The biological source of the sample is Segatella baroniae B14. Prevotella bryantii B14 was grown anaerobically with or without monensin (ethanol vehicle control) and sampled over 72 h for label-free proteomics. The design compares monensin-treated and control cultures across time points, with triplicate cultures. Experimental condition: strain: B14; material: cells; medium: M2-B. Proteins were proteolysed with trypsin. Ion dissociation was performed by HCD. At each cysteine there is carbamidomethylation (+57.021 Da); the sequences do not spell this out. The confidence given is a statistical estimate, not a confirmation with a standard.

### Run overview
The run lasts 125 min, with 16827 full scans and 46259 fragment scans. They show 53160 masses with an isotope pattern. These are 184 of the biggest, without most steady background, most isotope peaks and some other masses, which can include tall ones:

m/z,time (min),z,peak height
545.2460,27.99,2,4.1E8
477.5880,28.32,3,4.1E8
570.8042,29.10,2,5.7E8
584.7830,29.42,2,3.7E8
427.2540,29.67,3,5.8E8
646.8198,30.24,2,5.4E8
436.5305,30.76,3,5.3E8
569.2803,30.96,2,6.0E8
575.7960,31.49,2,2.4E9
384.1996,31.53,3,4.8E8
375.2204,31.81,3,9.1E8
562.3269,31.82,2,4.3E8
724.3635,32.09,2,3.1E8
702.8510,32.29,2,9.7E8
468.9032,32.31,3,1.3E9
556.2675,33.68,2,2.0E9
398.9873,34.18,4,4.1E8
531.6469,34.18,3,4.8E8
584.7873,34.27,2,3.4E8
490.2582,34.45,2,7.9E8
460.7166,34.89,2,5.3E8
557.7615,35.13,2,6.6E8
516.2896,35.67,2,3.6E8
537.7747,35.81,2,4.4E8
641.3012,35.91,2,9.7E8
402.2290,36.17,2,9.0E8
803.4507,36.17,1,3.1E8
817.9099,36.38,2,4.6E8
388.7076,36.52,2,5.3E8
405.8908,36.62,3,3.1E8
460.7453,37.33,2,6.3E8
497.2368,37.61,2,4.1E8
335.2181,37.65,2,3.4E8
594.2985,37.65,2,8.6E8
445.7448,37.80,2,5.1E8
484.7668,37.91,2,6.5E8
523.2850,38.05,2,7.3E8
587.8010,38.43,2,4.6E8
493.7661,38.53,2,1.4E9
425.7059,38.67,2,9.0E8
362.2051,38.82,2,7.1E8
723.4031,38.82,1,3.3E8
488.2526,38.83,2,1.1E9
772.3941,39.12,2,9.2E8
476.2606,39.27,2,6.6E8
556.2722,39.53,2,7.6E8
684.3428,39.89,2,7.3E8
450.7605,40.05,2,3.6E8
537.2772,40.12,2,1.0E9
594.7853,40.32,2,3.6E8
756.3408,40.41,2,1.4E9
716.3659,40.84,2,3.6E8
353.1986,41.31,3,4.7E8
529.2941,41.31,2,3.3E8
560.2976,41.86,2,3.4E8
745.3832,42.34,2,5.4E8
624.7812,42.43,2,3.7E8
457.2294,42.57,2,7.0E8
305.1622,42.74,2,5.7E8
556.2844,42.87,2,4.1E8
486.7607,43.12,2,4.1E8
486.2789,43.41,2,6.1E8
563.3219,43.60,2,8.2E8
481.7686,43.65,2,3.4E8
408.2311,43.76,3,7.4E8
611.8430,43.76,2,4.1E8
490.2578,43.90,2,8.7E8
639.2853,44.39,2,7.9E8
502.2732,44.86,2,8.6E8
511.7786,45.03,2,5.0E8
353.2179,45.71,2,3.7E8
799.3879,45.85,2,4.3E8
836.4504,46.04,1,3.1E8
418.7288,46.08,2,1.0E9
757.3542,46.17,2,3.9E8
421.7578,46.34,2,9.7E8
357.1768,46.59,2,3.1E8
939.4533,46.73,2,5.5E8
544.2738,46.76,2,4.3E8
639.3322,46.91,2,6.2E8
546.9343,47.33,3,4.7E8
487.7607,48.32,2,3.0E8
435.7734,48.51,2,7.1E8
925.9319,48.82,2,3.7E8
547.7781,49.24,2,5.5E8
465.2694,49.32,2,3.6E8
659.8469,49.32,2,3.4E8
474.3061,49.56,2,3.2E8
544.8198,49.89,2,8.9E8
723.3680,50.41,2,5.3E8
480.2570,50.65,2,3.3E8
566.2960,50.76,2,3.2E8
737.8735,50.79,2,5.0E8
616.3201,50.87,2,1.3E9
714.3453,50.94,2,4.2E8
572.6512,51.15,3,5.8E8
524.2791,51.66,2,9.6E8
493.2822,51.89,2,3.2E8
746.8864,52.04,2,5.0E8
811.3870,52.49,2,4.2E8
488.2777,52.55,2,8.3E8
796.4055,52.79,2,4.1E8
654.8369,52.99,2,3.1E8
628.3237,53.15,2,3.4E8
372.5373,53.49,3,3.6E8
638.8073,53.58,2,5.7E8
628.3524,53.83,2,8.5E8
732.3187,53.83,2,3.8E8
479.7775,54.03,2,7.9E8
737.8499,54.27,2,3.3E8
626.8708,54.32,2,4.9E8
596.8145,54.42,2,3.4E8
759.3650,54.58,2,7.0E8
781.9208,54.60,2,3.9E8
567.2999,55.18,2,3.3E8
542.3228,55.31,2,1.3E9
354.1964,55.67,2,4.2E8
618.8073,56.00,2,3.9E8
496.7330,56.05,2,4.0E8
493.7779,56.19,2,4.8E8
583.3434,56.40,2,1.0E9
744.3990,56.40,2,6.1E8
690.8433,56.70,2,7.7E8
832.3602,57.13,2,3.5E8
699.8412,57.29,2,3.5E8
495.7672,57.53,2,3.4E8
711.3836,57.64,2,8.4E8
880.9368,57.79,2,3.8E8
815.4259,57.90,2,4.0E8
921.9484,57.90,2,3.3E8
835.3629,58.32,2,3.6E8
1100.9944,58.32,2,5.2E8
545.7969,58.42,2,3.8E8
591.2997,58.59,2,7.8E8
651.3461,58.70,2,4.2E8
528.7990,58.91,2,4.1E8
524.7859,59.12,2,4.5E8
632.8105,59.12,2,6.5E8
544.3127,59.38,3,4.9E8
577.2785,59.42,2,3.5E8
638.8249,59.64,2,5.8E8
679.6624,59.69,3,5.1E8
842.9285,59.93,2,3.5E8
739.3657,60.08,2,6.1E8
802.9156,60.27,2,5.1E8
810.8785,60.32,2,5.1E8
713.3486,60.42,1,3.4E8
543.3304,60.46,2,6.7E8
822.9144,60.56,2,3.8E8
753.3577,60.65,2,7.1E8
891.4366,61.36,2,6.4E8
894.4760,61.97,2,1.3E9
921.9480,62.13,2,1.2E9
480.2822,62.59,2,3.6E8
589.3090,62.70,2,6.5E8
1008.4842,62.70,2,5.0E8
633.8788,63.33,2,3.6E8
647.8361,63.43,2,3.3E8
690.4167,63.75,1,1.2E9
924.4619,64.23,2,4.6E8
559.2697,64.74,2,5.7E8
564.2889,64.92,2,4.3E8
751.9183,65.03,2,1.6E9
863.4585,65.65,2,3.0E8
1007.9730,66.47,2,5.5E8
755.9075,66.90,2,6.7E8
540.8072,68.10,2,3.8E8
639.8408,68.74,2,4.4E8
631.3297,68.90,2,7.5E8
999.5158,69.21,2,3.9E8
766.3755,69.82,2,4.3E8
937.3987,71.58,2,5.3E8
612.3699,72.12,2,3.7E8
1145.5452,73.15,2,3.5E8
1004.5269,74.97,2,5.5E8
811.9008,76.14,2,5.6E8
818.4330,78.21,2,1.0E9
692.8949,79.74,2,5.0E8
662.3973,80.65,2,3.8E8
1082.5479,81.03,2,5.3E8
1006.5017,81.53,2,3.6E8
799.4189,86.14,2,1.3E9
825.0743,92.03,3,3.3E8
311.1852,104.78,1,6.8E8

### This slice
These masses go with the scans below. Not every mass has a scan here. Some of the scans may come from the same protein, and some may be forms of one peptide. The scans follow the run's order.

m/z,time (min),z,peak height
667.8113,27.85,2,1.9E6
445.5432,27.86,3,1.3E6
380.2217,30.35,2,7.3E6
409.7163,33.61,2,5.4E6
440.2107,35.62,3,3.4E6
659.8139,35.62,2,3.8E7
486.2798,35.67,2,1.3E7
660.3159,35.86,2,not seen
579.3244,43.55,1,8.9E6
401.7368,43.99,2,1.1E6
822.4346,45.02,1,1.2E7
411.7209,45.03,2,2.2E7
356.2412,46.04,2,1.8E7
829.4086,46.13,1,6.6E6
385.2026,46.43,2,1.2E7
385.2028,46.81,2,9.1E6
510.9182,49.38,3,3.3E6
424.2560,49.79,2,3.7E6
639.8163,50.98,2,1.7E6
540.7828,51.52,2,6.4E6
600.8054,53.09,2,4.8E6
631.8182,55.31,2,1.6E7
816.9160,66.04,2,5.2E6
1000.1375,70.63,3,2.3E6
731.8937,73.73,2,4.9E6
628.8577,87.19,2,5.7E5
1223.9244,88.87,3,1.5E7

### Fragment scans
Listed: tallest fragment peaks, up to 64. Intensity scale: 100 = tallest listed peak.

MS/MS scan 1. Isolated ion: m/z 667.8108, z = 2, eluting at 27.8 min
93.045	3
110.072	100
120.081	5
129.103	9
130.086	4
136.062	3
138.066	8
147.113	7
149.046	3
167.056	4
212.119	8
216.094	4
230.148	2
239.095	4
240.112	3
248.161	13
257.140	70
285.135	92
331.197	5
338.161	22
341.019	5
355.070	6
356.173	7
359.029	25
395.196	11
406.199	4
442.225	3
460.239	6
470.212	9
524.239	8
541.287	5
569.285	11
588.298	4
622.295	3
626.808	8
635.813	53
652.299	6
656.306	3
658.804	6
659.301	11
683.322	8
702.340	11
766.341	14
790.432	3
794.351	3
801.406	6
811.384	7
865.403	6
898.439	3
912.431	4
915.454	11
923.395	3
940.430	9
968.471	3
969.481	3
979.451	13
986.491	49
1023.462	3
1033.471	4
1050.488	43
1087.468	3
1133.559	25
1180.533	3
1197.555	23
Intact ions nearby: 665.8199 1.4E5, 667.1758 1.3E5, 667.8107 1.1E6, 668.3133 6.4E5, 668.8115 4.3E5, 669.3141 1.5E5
Likeliest peptide: HFANVNQEM(ox)TK, 99%
From: 3-methyl-2-oxobutanoate hydroxymethyltransferase (panB, D8DSU4, Segatella baroniae)
Annotated peaks:
  110.072 imm H
  120.081 imm F
  129.103 y1-H2O
  130.086 y1-NH3
  147.113 y1
  230.148 y2-H2O
  248.161 y2
  257.140 a2
  285.135 b2
  331.197 y3-CH4SO
  338.161 b3-H2O
  356.173 b3
  395.196 y3
  406.199 b7++
  460.239 y4-CH4SO
  470.212 b4
  524.239 y4
  541.287 a5
  569.285 b5
  588.298 y5-CH4SO
  635.813 prec-CH4SO++
  652.299 y5
  658.804 prec-H2O++
  659.301 prec-NH3++
  683.322 b6
  702.340 y6-CH4SO
  766.341 y6
  794.351 b7-NH3
  801.406 y7-CH4SO
  811.384 b7
  865.403 y7
  912.431 a8
  915.454 y8-CH4SO
  923.395 b8-NH3
  940.430 b8
  979.451 y8
  986.491 y9-CH4SO
  1023.462 b9-CH4SO
  1033.471 y9-NH3
  1050.488 y9
  1087.468 b9
  1133.559 y10-CH4SO
  1180.533 y10-NH3
  1197.555 y10

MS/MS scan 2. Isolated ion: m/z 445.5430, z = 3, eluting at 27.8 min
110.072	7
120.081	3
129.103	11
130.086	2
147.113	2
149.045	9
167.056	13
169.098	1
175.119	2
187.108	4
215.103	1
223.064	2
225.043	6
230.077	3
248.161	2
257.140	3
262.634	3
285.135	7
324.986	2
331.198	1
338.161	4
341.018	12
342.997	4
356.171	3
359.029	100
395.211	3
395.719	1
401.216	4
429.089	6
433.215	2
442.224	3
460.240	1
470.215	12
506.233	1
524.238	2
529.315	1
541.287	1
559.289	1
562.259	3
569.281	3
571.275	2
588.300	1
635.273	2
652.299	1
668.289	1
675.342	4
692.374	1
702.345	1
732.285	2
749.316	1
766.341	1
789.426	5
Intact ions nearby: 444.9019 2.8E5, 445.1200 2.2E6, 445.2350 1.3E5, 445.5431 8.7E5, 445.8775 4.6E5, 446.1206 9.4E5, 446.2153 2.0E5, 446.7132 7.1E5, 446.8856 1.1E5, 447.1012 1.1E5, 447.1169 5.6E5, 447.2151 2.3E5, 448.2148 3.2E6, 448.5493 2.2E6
Same neutral mass as scan 1, at another charge and at about the same time. Recurring here: that scan's b3, b4, b5, y1, y2, y4, y5 and y6.
Likeliest peptide: HFANVNQEM(ox)TK, 99%
From: 3-methyl-2-oxobutanoate hydroxymethyltransferase (panB, D8DSU4, Segatella baroniae)
Annotated peaks:
  110.072 imm H
  120.081 imm F
  129.103 y1-H2O
  130.086 y1-NH3
  147.113 y1
  248.161 y2
  257.140 a2
  285.135 b2
  331.198 y3-CH4SO
  338.161 b3-H2O
  356.171 b3
  460.240 y4-CH4SO
  470.215 b4
  506.233 y4-H2O
  524.238 y4
  541.287 a5
  569.281 b5
  588.300 y5-CH4SO
  635.273 y5-NH3
  652.299 y5
  702.345 y6-CH4SO
  749.316 y6-NH3
  766.341 y6

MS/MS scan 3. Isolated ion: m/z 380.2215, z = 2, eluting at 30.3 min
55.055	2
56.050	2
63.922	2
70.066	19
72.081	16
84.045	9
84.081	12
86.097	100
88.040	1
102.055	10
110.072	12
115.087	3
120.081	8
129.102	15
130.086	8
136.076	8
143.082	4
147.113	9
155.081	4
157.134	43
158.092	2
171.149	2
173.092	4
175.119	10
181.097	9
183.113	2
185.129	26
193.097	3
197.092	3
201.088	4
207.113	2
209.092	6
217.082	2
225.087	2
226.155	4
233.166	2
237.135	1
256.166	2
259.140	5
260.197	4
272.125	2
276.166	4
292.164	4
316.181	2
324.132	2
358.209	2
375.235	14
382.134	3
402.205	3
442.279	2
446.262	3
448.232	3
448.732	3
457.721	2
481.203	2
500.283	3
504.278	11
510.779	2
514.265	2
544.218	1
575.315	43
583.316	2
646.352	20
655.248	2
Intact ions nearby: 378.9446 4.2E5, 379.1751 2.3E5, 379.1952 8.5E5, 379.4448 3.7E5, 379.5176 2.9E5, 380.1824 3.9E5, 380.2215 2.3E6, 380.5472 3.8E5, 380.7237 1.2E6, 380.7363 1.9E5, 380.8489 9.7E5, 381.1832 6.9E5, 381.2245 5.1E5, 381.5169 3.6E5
Likeliest peptide: LAAEVTR, 99%
From: 3-methyl-2-oxobutanoate hydroxymethyltransferase (panB, D8DSU4, Segatella baroniae)
Annotated peaks:
  72.081 imm V
  84.045 imm E-H2O
  86.097 imm L/I
  102.055 imm E
  115.087 int(AA-CO)
  143.082 int(AA)
  157.134 a2
  158.092 y1-NH3
  173.092 int(AE-CO)
  175.119 y1
  185.129 b2
  201.088 int(AE)
  256.166 b3
  259.140 y2-NH3
  272.125 int(AAE)
  276.166 y2
  358.209 y3-NH3
  375.235 y3
  504.278 y4
  575.315 y5
  646.352 y6

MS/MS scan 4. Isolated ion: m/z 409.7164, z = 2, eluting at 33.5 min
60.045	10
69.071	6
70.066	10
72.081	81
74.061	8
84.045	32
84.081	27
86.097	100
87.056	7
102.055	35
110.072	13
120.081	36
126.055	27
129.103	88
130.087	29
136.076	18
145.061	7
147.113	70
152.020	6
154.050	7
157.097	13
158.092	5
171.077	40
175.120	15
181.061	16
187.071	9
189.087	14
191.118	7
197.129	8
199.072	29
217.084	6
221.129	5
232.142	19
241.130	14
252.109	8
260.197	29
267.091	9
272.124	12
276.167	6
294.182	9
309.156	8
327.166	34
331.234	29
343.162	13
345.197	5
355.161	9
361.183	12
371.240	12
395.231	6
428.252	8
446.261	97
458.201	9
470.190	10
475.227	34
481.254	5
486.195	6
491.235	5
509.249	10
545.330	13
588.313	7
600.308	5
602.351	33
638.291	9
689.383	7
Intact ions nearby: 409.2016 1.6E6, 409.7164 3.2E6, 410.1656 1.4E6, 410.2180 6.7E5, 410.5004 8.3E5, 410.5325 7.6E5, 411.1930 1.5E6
Likeliest peptide: ESGVDALK, 99%
From: 3-methyl-2-oxobutanoate hydroxymethyltransferase (panB, D8DSU4, Segatella baroniae)
Annotated peaks:
  60.045 imm S
  72.081 imm V
  84.045 imm E-H2O
  84.081 imm K-NH3
  86.097 imm L/I
  102.055 a1
  129.103 y1-H2O
  130.087 y1-NH3
  145.061 int(SG)
  147.113 y1
  157.097 int(GV)
  187.071 int(DA)
  189.087 a2
  199.072 b2-H2O
  217.084 b2
  260.197 y2
  272.124 int(GVD)
  331.234 y3
  343.162 int(GVDA)
  345.197 y7++
  355.161 b4-H2O
  428.252 y4-H2O
  446.261 y4
  470.190 b5-H2O
  545.330 y5
  602.351 y6
  689.383 y7

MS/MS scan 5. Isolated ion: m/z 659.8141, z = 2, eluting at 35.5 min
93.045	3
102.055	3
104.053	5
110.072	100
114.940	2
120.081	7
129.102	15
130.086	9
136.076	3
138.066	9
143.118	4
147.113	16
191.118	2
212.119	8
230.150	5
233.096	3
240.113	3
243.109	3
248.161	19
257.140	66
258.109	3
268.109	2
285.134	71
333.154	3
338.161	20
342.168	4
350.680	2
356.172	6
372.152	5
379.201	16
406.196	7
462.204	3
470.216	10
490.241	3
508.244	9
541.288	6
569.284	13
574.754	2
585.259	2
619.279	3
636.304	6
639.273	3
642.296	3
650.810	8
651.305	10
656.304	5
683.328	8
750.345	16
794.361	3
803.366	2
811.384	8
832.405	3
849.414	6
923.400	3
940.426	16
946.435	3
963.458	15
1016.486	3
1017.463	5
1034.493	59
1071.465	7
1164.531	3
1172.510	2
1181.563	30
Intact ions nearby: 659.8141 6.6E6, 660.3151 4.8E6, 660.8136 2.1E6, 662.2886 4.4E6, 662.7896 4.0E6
Compared with scan 1, the neutral mass is about 15.99 Da lighter. The peaks in common include scan 1's b4, b5, b6, b7, b7++, b8, y1 and y2. Shifted by that mass: scan 1's b9 to 1071.465, y3 to 379.201, y4 to 508.244, y5 to 636.304, y6 to 750.345.
Likeliest peptide: HFANVNQEMTK, 99%
From: 3-methyl-2-oxobutanoate hydroxymethyltransferase (panB, D8DSU4, Segatella baroniae)
Annotated peaks:
  102.055 imm E
  104.053 imm M
  110.072 imm H
  120.081 imm F
  129.102 y1-H2O
  130.086 y1-NH3
  147.113 y1
  230.150 y2-H2O
  233.096 int(MT)
  243.109 int(NQ)
  248.161 y2
  257.140 a2
  258.109 int(QE)
  285.134 b2
  333.154 int(FAN)
  338.161 b3-H2O
  342.168 b6++
  356.172 b3
  372.152 int(NQE)
  379.201 y3
  406.196 b7++
  462.204 b8-NH3++
  470.216 b4
  508.244 y4
  541.288 a5
  569.284 b5
  619.279 y5-NH3
  636.304 y5
  650.810 prec-H2O++
  651.305 prec-NH3++
  683.328 b6
  750.345 y6
  794.361 b7-NH3
  811.384 b7
  849.414 y7
  923.400 b8-NH3
  940.426 b8
  946.435 y8-NH3
  963.458 y8
  1016.486 y9-H2O
  1017.463 y9-NH3
  1034.493 y9
  1071.465 b9
  1164.531 y10-NH3
  1172.510 b10
  1181.563 y10

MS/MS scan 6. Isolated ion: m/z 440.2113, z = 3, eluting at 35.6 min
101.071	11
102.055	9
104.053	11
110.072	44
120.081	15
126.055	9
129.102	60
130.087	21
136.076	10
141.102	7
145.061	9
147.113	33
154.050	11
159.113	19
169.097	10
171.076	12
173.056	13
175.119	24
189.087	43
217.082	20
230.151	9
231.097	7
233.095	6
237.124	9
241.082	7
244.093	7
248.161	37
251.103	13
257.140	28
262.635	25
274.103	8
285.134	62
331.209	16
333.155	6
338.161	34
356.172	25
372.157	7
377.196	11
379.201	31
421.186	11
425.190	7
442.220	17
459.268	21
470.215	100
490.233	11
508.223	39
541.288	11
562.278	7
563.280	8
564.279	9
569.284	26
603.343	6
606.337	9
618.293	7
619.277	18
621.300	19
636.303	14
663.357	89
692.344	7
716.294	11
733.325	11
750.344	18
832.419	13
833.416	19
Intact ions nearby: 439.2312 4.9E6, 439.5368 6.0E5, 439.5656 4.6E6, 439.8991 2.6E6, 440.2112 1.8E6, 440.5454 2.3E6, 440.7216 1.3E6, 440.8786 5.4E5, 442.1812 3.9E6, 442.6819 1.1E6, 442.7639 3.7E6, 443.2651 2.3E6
Same neutral mass as scan 5, at another charge and at about the same time. The peaks in common include scan 5's b3, b4, b5, y1, y2, y3, y5 and y6.
Likeliest peptide: HFANVNQEMTK, 99%
From: 3-methyl-2-oxobutanoate hydroxymethyltransferase (panB, D8DSU4, Segatella baroniae)
Annotated peaks:
  101.071 imm Q
  102.055 imm E
  104.053 imm M
  110.072 imm H
  120.081 imm F
  129.102 y1-H2O
  130.087 y1-NH3
  147.113 y1
  230.151 y2-H2O
  233.095 int(MT)
  248.161 y2
  257.140 a2
  285.134 b2
  333.155 int(FAN)
  338.161 b3-H2O
  356.172 b3
  379.201 y3
  442.220 a4
  470.215 b4
  490.233 y4-H2O
  541.288 a5
  569.284 b5
  618.293 y5-H2O
  619.277 y5-NH3
  636.303 y5
  733.325 y6-NH3
  750.344 y6
Probably mixed in: SEGFQGVR (2+, m/z 440.22): y1 175.119, b2 217.082, b3 274.103, y3 331.209, y4 459.268, y5 606.337, y6 663.357

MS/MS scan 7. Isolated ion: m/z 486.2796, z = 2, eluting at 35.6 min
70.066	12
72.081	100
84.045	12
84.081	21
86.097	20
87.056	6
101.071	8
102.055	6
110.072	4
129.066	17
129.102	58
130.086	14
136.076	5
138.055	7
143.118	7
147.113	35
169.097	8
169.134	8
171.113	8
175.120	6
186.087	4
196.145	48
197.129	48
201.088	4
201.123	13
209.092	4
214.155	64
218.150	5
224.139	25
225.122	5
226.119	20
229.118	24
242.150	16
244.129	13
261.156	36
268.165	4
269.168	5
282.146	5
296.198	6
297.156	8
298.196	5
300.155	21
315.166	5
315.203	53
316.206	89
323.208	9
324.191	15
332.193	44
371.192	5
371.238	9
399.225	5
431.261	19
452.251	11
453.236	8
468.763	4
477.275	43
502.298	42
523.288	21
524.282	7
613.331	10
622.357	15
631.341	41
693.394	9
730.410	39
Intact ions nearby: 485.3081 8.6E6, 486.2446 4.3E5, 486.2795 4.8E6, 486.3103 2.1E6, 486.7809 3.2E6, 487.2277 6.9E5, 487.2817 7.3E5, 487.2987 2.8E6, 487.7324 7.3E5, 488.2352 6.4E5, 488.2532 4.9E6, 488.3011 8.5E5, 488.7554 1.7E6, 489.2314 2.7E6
Likeliest peptide: QIVEAVANK, 99%
From: Putative cytidylate kinase (PBR_2568, D8DYS3, Segatella baroniae)
Annotated peaks:
  72.081 imm V
  84.045 imm E-H2O
  84.081 imm K-NH3
  86.097 imm L/I
  87.056 imm N
  101.071 a1
  102.055 imm E
  129.102 y1-H2O
  130.086 y1-NH3
  143.118 int(AV-CO)
  147.113 y1
  171.113 int(AV)
  186.087 int(AN)
  201.088 int(EA)
  201.123 int(VE-CO)
  214.155 a2
  224.139 b2-H2O
  225.122 b2-NH3
  229.118 int(VE)
  242.150 b2
  244.129 y2-NH3
  261.156 y2
  282.146 int(VEA-H2O)
  300.155 int(VEA)
  315.166 y3-NH3
  323.208 b3-H2O
  324.191 b3-NH3
  332.193 y3
  371.192 int(EAVA)
  399.225 int(VEAV)
  431.261 y4
  452.251 b4-H2O
  453.236 b4-NH3
  477.275 prec-H2O++
  502.298 y5
  523.288 b5-H2O
  613.331 y6-H2O
  622.357 b6-H2O
  631.341 y6
  693.394 b7-H2O
  730.410 y7

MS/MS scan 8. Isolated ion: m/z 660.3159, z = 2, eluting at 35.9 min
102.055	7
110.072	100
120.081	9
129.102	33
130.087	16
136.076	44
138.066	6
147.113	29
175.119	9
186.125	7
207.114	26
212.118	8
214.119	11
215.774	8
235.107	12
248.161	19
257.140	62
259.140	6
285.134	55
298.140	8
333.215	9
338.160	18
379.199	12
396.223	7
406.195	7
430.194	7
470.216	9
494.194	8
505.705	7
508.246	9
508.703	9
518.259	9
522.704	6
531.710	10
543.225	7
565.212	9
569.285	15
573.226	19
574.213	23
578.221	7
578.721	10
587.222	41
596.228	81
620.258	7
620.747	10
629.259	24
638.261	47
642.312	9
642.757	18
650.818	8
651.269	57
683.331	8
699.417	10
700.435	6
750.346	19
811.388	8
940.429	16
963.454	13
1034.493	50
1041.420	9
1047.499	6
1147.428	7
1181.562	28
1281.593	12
Likeliest peptide: HFANVNQEMTK with an M+1 precursor, 99%
From: 3-methyl-2-oxobutanoate hydroxymethyltransferase (panB, D8DSU4, Segatella baroniae)
Annotated peaks:
  102.055 imm E
  110.072 imm H
  120.081 imm F
  129.102 y1-H2O
  130.087 y1-NH3
  147.113 y1
  186.125 int(NV-CO)
  214.119 int(NV)
  248.161 y2
  257.140 a2
  285.134 b2
  338.160 b3-H2O
  379.199 y3
  406.195 b7++
  470.216 b4
  508.246 y4
  569.285 b5
  650.818 prec-H2O++
  683.331 b6
  750.346 y6
  811.388 b7
  940.429 b8
  963.454 y8
  1034.493 y9
  1181.562 y10

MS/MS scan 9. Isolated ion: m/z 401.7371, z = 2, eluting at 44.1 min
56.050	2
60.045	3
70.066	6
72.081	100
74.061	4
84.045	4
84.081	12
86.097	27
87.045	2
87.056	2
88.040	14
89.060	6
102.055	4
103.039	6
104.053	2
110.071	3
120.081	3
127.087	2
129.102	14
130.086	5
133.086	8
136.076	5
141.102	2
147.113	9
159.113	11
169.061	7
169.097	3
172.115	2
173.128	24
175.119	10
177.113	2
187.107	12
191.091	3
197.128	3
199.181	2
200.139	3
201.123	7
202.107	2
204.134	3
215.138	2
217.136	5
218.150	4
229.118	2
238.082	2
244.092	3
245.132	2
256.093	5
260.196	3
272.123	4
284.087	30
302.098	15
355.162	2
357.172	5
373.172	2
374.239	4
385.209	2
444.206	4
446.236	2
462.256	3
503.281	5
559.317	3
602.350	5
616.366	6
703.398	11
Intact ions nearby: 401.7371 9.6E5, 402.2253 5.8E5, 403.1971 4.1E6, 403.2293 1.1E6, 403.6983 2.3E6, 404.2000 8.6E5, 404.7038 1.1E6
Likeliest peptide: SIGDVIAK, 95%
From: Uncharacterized protein (PBR_2772, D8DZ59, Segatella baroniae)
Annotated peaks:
  60.045 a1
  72.081 imm V
  84.081 imm K-NH3
  86.097 imm L/I
  88.040 imm D
  129.102 y1-H2O
  130.086 y1-NH3
  147.113 y1
  173.128 a2
  200.139 y2-H2O
  201.123 b2
  218.150 y2
  272.123 int(GDV)
  355.162 b4-H2O
  373.172 b4
  385.209 int(IGDV)
  602.350 y6

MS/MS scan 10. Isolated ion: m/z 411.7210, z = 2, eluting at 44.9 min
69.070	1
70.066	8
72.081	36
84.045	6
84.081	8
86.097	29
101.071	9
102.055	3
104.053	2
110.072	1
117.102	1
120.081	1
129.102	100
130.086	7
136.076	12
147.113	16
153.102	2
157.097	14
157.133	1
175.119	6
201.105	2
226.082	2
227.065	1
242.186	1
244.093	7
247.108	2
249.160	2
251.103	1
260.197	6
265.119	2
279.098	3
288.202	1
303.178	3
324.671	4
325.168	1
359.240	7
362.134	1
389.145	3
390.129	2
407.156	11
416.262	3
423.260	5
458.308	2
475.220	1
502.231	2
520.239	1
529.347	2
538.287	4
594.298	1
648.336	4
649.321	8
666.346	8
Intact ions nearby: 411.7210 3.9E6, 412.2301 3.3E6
Likeliest peptide: GVQDYIK, 99%
From: 3-methyl-2-oxobutanoate hydroxymethyltransferase (panB, D8DSU4, Segatella baroniae)
Annotated peaks:
  72.081 imm V
  84.045 imm Q-NH3
  84.081 imm K-NH3
  86.097 imm L/I
  101.071 imm Q
  129.102 a2
  130.086 y1-NH3
  136.076 imm Y
  147.113 y1
  157.097 b2
  242.186 y2-H2O
  244.093 int(QD)
  251.103 int(DY-CO)
  260.197 y2
  279.098 int(DY)
  324.671 y5-H2O++
  407.156 int(QDY)
  423.260 y3
  520.239 int(QDYI)
  538.287 y4
  648.336 y5-H2O
  649.321 y5-NH3
  666.346 y5

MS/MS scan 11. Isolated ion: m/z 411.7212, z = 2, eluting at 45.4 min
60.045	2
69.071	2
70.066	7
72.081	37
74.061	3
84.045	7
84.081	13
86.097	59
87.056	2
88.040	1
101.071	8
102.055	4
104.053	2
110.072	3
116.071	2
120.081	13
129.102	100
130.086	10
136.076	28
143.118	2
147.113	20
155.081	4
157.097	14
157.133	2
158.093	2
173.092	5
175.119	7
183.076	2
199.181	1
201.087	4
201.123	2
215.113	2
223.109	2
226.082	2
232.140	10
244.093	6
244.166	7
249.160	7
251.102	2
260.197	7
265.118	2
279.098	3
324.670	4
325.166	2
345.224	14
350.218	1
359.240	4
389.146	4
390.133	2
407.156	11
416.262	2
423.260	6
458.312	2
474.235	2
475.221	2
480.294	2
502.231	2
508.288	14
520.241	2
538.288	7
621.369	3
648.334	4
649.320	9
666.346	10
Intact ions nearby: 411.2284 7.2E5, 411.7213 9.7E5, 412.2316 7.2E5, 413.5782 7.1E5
Same precursor as scan 10 and at about the same time. Shared peaks include that scan's b2, y1, y2, y3, y4 and y5.
Likeliest peptide: GVQDYIK, 99%
From: 3-methyl-2-oxobutanoate hydroxymethyltransferase (panB, D8DSU4, Segatella baroniae)
Annotated peaks:
  72.081 imm V
  84.045 imm Q-NH3
  84.081 imm K-NH3
  86.097 imm L/I
  88.040 imm D
  101.071 imm Q
  129.102 a2
  130.086 y1-NH3
  136.076 imm Y
  147.113 y1
  157.097 b2
  244.093 int(QD)
  251.102 int(DY-CO)
  260.197 y2
  279.098 int(DY)
  324.670 y5-H2O++
  325.166 y5-NH3++
  407.156 int(QDY)
  423.260 y3
  520.241 int(QDYI)
  538.288 y4
  648.334 y5-H2O
  649.320 y5-NH3
  666.346 y5

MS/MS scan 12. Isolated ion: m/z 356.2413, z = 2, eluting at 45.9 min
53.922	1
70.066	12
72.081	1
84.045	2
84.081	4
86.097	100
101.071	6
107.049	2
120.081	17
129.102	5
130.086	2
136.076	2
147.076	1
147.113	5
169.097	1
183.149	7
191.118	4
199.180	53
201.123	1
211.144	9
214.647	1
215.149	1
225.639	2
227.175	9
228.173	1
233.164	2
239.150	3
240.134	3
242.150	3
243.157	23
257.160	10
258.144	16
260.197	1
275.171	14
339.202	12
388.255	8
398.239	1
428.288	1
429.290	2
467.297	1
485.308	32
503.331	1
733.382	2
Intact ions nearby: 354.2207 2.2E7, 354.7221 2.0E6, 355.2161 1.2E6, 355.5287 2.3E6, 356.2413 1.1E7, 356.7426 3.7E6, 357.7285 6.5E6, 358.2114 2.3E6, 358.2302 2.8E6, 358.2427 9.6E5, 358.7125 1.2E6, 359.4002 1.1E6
Likeliest peptide: not identified

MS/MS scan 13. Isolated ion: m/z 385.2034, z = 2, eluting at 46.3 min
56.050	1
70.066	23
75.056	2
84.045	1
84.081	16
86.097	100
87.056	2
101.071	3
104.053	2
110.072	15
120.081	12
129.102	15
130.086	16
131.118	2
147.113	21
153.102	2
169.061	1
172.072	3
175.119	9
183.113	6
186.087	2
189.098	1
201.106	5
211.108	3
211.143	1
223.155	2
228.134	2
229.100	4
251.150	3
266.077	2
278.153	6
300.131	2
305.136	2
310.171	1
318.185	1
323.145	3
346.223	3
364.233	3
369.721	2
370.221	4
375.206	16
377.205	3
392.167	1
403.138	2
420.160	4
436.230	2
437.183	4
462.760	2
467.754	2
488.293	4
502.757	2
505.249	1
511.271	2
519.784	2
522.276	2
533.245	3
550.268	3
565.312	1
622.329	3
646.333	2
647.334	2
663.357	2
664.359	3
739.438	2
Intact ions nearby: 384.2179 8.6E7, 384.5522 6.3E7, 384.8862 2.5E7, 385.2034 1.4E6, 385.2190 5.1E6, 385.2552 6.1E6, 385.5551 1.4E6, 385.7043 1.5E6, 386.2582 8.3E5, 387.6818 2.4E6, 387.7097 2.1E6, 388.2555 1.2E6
Likeliest peptide: FGGYGLR, 85%
From: 3-methyl-2-oxobutanoate hydroxymethyltransferase (panB, D8DSU4, Segatella baroniae)
Annotated peaks:
  86.097 imm L/I
  120.081 imm F
  175.119 y1
  565.312 y5
  622.329 y6

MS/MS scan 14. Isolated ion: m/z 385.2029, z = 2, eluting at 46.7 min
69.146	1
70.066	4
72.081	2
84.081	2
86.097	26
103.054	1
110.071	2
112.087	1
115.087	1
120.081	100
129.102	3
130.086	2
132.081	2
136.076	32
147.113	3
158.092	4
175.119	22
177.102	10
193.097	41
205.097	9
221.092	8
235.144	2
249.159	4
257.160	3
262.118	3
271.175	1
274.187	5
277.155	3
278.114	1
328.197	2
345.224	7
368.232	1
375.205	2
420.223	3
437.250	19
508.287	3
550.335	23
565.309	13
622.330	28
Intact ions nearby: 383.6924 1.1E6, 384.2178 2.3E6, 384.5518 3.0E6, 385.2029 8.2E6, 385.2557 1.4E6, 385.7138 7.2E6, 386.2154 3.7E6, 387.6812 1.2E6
The same precursor as scan 13 and at about the same time. The peaks in common include that scan's y1, y5 and y6.
Likeliest peptide: FGGYGLR, 99%
From: 3-methyl-2-oxobutanoate hydroxymethyltransferase (panB, D8DSU4, Segatella baroniae)
Annotated peaks:
  86.097 imm L/I
  112.087 imm R-NH3
  120.081 imm F
  136.076 imm Y
  158.092 y1-NH3
  175.119 y1
  177.102 a2
  193.097 int(GY-CO)
  205.097 b2
  221.092 int(GY)
  262.118 b3
  271.175 y2-NH3
  278.114 int(GGY)
  328.197 y3-NH3
  345.224 y3
  508.287 y4
  565.309 y5
  622.330 y6

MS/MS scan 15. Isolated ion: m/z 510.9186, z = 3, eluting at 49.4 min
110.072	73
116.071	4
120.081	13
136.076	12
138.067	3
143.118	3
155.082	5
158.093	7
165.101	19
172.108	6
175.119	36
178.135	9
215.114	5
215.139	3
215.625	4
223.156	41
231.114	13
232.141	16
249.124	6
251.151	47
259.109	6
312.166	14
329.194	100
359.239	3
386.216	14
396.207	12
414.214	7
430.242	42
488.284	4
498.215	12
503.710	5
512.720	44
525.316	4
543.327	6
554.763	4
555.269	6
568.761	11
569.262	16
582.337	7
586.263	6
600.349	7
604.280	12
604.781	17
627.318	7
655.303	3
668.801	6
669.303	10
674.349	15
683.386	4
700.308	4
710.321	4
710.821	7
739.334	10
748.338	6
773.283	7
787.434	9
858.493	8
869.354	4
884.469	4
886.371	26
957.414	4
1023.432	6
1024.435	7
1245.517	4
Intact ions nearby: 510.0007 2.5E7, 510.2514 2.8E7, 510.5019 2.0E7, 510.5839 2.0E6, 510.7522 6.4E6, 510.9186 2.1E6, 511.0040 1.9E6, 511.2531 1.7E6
Likeliest peptide: EFGSGGHAIGEELAR with an M+1 precursor, 75%
From: Putative cytidylate kinase (PBR_2568, D8DYS3, Segatella baroniae), if the peptide is right
Annotated peaks:
  110.072 imm H
  120.081 imm F
  158.093 y1-NH3
  175.119 y1
  249.124 a2
  259.109 b2-H2O
  359.239 y3
  488.284 y4
  627.318 y13++
  674.349 y6
  787.434 y7

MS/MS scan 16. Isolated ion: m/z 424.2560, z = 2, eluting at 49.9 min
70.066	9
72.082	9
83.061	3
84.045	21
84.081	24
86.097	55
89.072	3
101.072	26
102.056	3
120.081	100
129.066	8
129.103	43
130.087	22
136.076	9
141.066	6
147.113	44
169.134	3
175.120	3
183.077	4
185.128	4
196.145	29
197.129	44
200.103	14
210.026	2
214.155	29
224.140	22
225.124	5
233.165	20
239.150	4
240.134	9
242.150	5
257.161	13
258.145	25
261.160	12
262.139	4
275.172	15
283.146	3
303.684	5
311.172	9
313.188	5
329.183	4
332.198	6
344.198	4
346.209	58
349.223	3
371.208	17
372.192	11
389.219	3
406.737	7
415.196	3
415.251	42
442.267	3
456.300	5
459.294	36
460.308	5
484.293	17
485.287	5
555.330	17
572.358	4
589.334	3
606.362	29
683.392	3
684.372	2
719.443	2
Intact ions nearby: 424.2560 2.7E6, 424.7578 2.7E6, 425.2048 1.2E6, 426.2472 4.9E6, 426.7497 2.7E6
Likeliest peptide: QLFLAQK, 99%
From: Putative cytidylate kinase (PBR_2568, D8DYS3, Segatella baroniae)
Annotated peaks:
  84.045 imm Q-NH3
  84.081 imm K-NH3
  86.097 imm L/I
  101.072 a1
  120.081 imm F
  129.103 y1-H2O
  130.087 y1-NH3
  147.113 y1
  185.128 int(LA)
  200.103 int(AQ)
  214.155 a2
  224.140 b2-H2O
  225.124 b2-NH3
  233.165 int(LF-CO)
  242.150 b2
  257.161 y2-H2O
  258.145 y2-NH3
  261.160 int(LF)
  275.172 y2
  303.684 y5++
  313.188 int(LAQ)
  329.183 y3-NH3
  332.198 int(FLA)
  346.209 y3
  371.208 b3-H2O
  372.192 b3-NH3
  389.219 b3
  415.251 prec-H2O++
  442.267 y4-NH3
  459.294 y4
  484.293 b4-H2O
  555.330 b5-H2O
  589.334 y5-NH3
  606.362 y5
  683.392 b6-H2O
  684.372 b6-NH3
  719.443 y6

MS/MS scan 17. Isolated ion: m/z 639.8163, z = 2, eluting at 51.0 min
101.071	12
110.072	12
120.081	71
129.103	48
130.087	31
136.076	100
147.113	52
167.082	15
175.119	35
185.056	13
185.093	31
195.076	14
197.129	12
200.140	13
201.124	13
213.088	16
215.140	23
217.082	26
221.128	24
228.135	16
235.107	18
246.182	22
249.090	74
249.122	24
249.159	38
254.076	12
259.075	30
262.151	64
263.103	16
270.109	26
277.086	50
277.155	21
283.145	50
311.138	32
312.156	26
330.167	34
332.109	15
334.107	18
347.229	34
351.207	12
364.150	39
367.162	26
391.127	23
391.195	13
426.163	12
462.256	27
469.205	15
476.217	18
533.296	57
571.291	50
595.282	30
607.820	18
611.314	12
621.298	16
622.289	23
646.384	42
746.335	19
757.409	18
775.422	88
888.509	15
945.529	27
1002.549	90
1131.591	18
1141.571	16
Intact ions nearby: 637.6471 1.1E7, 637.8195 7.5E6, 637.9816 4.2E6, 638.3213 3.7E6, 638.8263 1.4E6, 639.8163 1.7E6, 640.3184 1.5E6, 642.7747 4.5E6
Likeliest peptide: M(ox)EGGIEIADTVK, 99%
From: 3-methyl-2-oxobutanoate hydroxymethyltransferase (panB, D8DSU4, Segatella baroniae)
Annotated peaks:
  129.103 y1-H2O
  130.087 y1-NH3
  147.113 y1
  213.088 b2-CH4SO
  228.135 int(GGI)
  246.182 y2
  249.090 a2
  259.075 b2-H2O
  270.109 b3-CH4SO
  277.086 b2
  334.107 b3
  347.229 y3
  391.127 b4
  462.256 y4
  533.296 y5
  607.820 prec-CH4SO++
  646.384 y6
  746.335 b7
  757.409 y7-H2O
  775.422 y7
  888.509 y8
  945.529 y9
  1002.549 y10
  1131.591 y11

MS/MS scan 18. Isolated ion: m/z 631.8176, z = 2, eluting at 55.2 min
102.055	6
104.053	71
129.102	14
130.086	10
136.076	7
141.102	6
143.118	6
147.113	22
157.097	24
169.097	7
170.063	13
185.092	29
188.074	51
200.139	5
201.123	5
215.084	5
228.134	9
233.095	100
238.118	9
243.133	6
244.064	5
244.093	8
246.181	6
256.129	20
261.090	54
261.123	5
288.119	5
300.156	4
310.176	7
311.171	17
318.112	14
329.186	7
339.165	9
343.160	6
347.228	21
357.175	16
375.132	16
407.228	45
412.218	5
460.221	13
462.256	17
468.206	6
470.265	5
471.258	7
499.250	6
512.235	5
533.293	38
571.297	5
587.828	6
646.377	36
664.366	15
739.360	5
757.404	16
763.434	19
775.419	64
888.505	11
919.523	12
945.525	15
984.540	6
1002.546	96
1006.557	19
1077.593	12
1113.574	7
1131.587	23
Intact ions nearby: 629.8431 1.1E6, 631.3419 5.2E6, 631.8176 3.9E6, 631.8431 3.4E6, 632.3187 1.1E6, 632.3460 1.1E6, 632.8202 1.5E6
Compared with scan 17, the neutral mass is about 16.00 Da lighter. The peaks in common include scan 17's y4, y5, y6, y7, y8, y9, y10 and y11. Moved by the same mass: scan 17's b2 to 261.090, b3 to 318.112, b4 to 375.132.
Likeliest peptide: MEGGIEIADTVK, 99%
From: 3-methyl-2-oxobutanoate hydroxymethyltransferase (panB, D8DSU4, Segatella baroniae)
Annotated peaks:
  102.055 imm E
  104.053 imm M
  129.102 y1-H2O
  130.086 y1-NH3
  147.113 y1
  201.123 int(TV)
  228.134 int(GGI)
  233.095 a2
  243.133 int(IE)
  244.093 int(EGG)
  246.181 y2
  261.090 b2
  288.119 int(ADT)
  300.156 int(GIE)
  318.112 b3
  347.228 y3
  357.175 int(EGGI)
  375.132 b4
  462.256 y4
  533.293 y5
  646.377 y6
  757.404 y7-H2O
  775.419 y7
  888.505 y8
  945.525 y9
  984.540 y10-H2O
  1002.546 y10
  1113.574 y11-H2O
  1131.587 y11
Probably mixed in: SPASGVVGSLPYK (2+, m/z 631.34): b2 185.092, b3 256.129, y2 310.176, b4 343.160, y3 407.228, b6 499.250, y6 664.366, y7 763.434, y9 919.523, y10 1006.557, y11 1077.593

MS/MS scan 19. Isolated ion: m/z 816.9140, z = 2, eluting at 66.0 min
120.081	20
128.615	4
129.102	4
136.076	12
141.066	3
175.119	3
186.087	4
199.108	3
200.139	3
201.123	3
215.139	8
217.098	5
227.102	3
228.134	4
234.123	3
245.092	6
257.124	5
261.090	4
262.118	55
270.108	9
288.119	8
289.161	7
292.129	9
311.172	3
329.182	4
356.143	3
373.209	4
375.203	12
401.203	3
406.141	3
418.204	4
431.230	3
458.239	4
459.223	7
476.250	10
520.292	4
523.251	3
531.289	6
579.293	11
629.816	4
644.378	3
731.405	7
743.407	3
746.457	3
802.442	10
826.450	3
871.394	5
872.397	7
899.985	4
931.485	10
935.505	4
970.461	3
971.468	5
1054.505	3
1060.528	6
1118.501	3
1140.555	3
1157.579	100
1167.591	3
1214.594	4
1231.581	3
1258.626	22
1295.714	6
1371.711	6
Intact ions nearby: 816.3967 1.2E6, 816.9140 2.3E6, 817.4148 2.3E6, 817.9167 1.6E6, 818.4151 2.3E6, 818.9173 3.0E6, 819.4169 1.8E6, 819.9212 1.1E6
Likeliest peptide: FNITPEEASIIENR, 99%
From: Putative cytidylate kinase (PBR_2568, D8DYS3, Segatella baroniae)
Annotated peaks:
  120.081 imm F
  175.119 y1
  199.108 int(TP)
  200.139 int(NI-CO)
  201.123 int(SI)
  215.139 int(IT)
  227.102 int(PE)
  228.134 int(NI)
  234.123 a2
  245.092 b2-NH3
  262.118 b2
  289.161 y2
  311.172 int(NIT-H2O)
  329.182 int(NIT)
  356.143 int(PEE)
  375.203 b3
  418.204 y3
  458.239 b4-H2O
  459.223 b4-NH3
  476.250 b4
  531.289 y4
  579.293 y10++
  629.816 y11++
  644.378 y5
  731.405 y6
  802.442 y7
  931.485 y8
  1060.528 y9
  1140.555 y10-NH3
  1157.579 y10
  1258.626 y11
  1371.711 y12
Probably mixed in: ATDILM(ox)VGYQFNDK (2+, m/z 815.89): b3 288.119, b4 401.203, y4 523.251, y7 871.394, y8 970.461

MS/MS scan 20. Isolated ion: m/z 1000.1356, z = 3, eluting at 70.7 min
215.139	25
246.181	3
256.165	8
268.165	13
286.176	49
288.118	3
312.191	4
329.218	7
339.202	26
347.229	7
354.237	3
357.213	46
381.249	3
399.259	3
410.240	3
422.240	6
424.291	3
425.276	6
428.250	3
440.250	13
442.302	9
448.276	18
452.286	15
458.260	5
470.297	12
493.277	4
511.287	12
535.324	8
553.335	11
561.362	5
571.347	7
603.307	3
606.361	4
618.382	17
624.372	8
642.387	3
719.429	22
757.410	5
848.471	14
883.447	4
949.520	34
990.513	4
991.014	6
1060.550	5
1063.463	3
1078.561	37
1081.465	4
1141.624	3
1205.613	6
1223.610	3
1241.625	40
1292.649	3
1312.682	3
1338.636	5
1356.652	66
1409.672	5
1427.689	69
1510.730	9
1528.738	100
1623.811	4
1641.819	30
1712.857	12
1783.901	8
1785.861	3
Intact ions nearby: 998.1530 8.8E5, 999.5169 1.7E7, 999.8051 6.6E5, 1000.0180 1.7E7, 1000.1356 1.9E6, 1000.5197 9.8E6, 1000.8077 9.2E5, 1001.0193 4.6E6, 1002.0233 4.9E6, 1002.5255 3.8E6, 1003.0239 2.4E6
Likeliest peptide: no peptide assigned
Part of the spectrum fits: TLAALTADYETETGLTTVK (2+, m/z 999.51): b2 215.139, y2 246.181, b3 286.176, y3 347.229, b4 357.213, y4 448.276, b5 470.297, y5 561.362, b6 571.347, y6 618.382, y7 719.429, b8 757.410, y8 848.471, y9 949.520, y10 1078.561, y11 1241.625, y12 1356.652, y13 1427.689, y14 1528.738, y15 1641.819, y16 1712.857, y17 1783.901

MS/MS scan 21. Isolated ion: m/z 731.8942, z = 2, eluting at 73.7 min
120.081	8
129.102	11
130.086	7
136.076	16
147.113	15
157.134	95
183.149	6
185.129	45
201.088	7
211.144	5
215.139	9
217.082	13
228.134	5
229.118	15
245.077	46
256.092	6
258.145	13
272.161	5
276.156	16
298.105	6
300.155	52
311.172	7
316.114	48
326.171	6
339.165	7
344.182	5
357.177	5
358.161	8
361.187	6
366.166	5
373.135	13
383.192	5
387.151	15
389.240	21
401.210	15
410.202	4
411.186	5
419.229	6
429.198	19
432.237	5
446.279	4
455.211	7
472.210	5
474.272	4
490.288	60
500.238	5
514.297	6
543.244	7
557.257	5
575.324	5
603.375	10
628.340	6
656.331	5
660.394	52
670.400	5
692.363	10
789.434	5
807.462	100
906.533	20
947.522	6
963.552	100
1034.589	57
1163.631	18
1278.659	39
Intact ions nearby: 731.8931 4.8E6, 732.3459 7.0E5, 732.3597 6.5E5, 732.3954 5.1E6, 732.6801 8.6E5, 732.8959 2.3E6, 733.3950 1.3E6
Likeliest peptide: ALDEAGVFGITLEK, 99%
From: 3-methyl-2-oxobutanoate hydroxymethyltransferase (panB, D8DSU4, Segatella baroniae)
Annotated peaks:
  120.081 imm F
  129.102 y1-H2O
  130.086 y1-NH3
  147.113 y1
  157.134 a2
  185.129 b2
  201.088 int(EA)
  215.139 int(IT)
  217.082 int(DE-CO)
  228.134 int(AGV)
  229.118 int(LD)
  245.077 int(DE)
  258.145 y2-H2O
  272.161 a3
  276.156 y2
  298.105 int(DEA-H2O)
  300.155 b3
  316.114 int(DEA)
  326.171 int(TLE-H2O)
  344.182 int(TLE)
  357.177 int(EAGV)
  358.161 int(LDE)
  361.187 int(GVFG)
  373.135 int(DEAG)
  389.240 y3
  411.186 b4-H2O
  419.229 int(FGIT)
  429.198 b4
  490.288 y4
  500.238 b5
  557.257 b6
  603.375 y5
  656.331 b7
  660.394 y6
  807.462 y7
  906.533 y8
  963.552 y9
  1034.589 y10
  1163.631 y11
  1278.659 y12

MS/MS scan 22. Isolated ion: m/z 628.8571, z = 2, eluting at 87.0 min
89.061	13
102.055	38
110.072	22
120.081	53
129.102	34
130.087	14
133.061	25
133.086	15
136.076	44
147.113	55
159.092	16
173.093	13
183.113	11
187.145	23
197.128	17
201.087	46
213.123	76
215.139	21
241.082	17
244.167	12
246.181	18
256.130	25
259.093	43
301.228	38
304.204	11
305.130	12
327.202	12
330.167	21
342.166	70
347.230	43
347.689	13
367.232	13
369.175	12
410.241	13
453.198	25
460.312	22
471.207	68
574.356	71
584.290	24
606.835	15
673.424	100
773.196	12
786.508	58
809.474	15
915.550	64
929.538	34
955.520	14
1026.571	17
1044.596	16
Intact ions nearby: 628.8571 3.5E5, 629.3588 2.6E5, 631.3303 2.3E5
Likeliest peptide: none found

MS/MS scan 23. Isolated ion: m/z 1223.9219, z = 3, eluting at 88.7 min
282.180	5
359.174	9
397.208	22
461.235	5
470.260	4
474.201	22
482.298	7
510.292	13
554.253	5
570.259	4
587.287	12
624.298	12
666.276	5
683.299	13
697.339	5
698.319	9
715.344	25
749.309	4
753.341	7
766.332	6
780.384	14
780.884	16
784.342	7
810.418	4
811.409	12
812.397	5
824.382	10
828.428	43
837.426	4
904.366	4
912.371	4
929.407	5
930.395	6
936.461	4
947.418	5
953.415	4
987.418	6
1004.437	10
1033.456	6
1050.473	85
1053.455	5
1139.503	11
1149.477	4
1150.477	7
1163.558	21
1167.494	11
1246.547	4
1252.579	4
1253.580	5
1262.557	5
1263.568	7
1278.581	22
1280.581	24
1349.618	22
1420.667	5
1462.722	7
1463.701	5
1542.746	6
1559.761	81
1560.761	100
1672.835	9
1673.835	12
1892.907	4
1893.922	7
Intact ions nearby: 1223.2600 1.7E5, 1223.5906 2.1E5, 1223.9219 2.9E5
Likeliest peptide: not identified

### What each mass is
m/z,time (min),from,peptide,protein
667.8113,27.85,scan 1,HFANVNQEM(ox)TK,panB
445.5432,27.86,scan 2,HFANVNQEM(ox)TK,panB
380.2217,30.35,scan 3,LAAEVTR,panB
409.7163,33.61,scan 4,ESGVDALK,panB
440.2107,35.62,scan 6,HFANVNQEMTK,panB
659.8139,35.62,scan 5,HFANVNQEMTK,panB
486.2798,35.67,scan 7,QIVEAVANK,Putative cytidylate kinase (D8DYS3)
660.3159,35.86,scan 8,HFANVNQEMTK with an M+1 precursor,panB
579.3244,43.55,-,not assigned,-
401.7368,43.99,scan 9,SIGDVIAK,Uncharacterized protein (D8DZ59)
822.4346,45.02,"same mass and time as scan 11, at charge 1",GVQDYIK,panB
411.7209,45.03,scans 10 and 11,GVQDYIK,panB
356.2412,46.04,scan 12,not assigned,-
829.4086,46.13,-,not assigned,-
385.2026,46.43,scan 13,FGGYGLR,panB
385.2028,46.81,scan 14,FGGYGLR,panB
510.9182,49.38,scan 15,EFGSGGHAIGEELAR with an M+1 precursor (uncertain),"Putative cytidylate kinase (D8DYS3), if the peptide is right"
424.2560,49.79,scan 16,QLFLAQK,Putative cytidylate kinase (D8DYS3)
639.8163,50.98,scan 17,M(ox)EGGIEIADTVK,panB
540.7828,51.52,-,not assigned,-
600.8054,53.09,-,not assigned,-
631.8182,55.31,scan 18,MEGGIEIADTVK,panB
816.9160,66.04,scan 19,FNITPEEASIIENR,Putative cytidylate kinase (D8DYS3)
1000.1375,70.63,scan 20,not assigned,-
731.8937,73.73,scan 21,ALDEAGVFGITLEK,panB
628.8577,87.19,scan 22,not assigned,-
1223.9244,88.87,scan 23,not assigned,-

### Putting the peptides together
- Scans 1, 2, 3, 4, 5, 6, 8, 10, 11, 13, 14, 17, 18 and 21: 7 peptides of 3-methyl-2-oxobutanoate hydroxymethyltransferase (panB, D8DSU4, Segatella baroniae). These scans cover residues 114-133, 156-162, 178-191, 196-202 and 241-258 of its 272 residues.
- Scans 7, 16 and 19: 3 peptides of Putative cytidylate kinase (PBR_2568, D8DYS3, Segatella baroniae). These scans cover residues 38-60 and 92-98 of its 105 residues. Scan 15 may belong here too.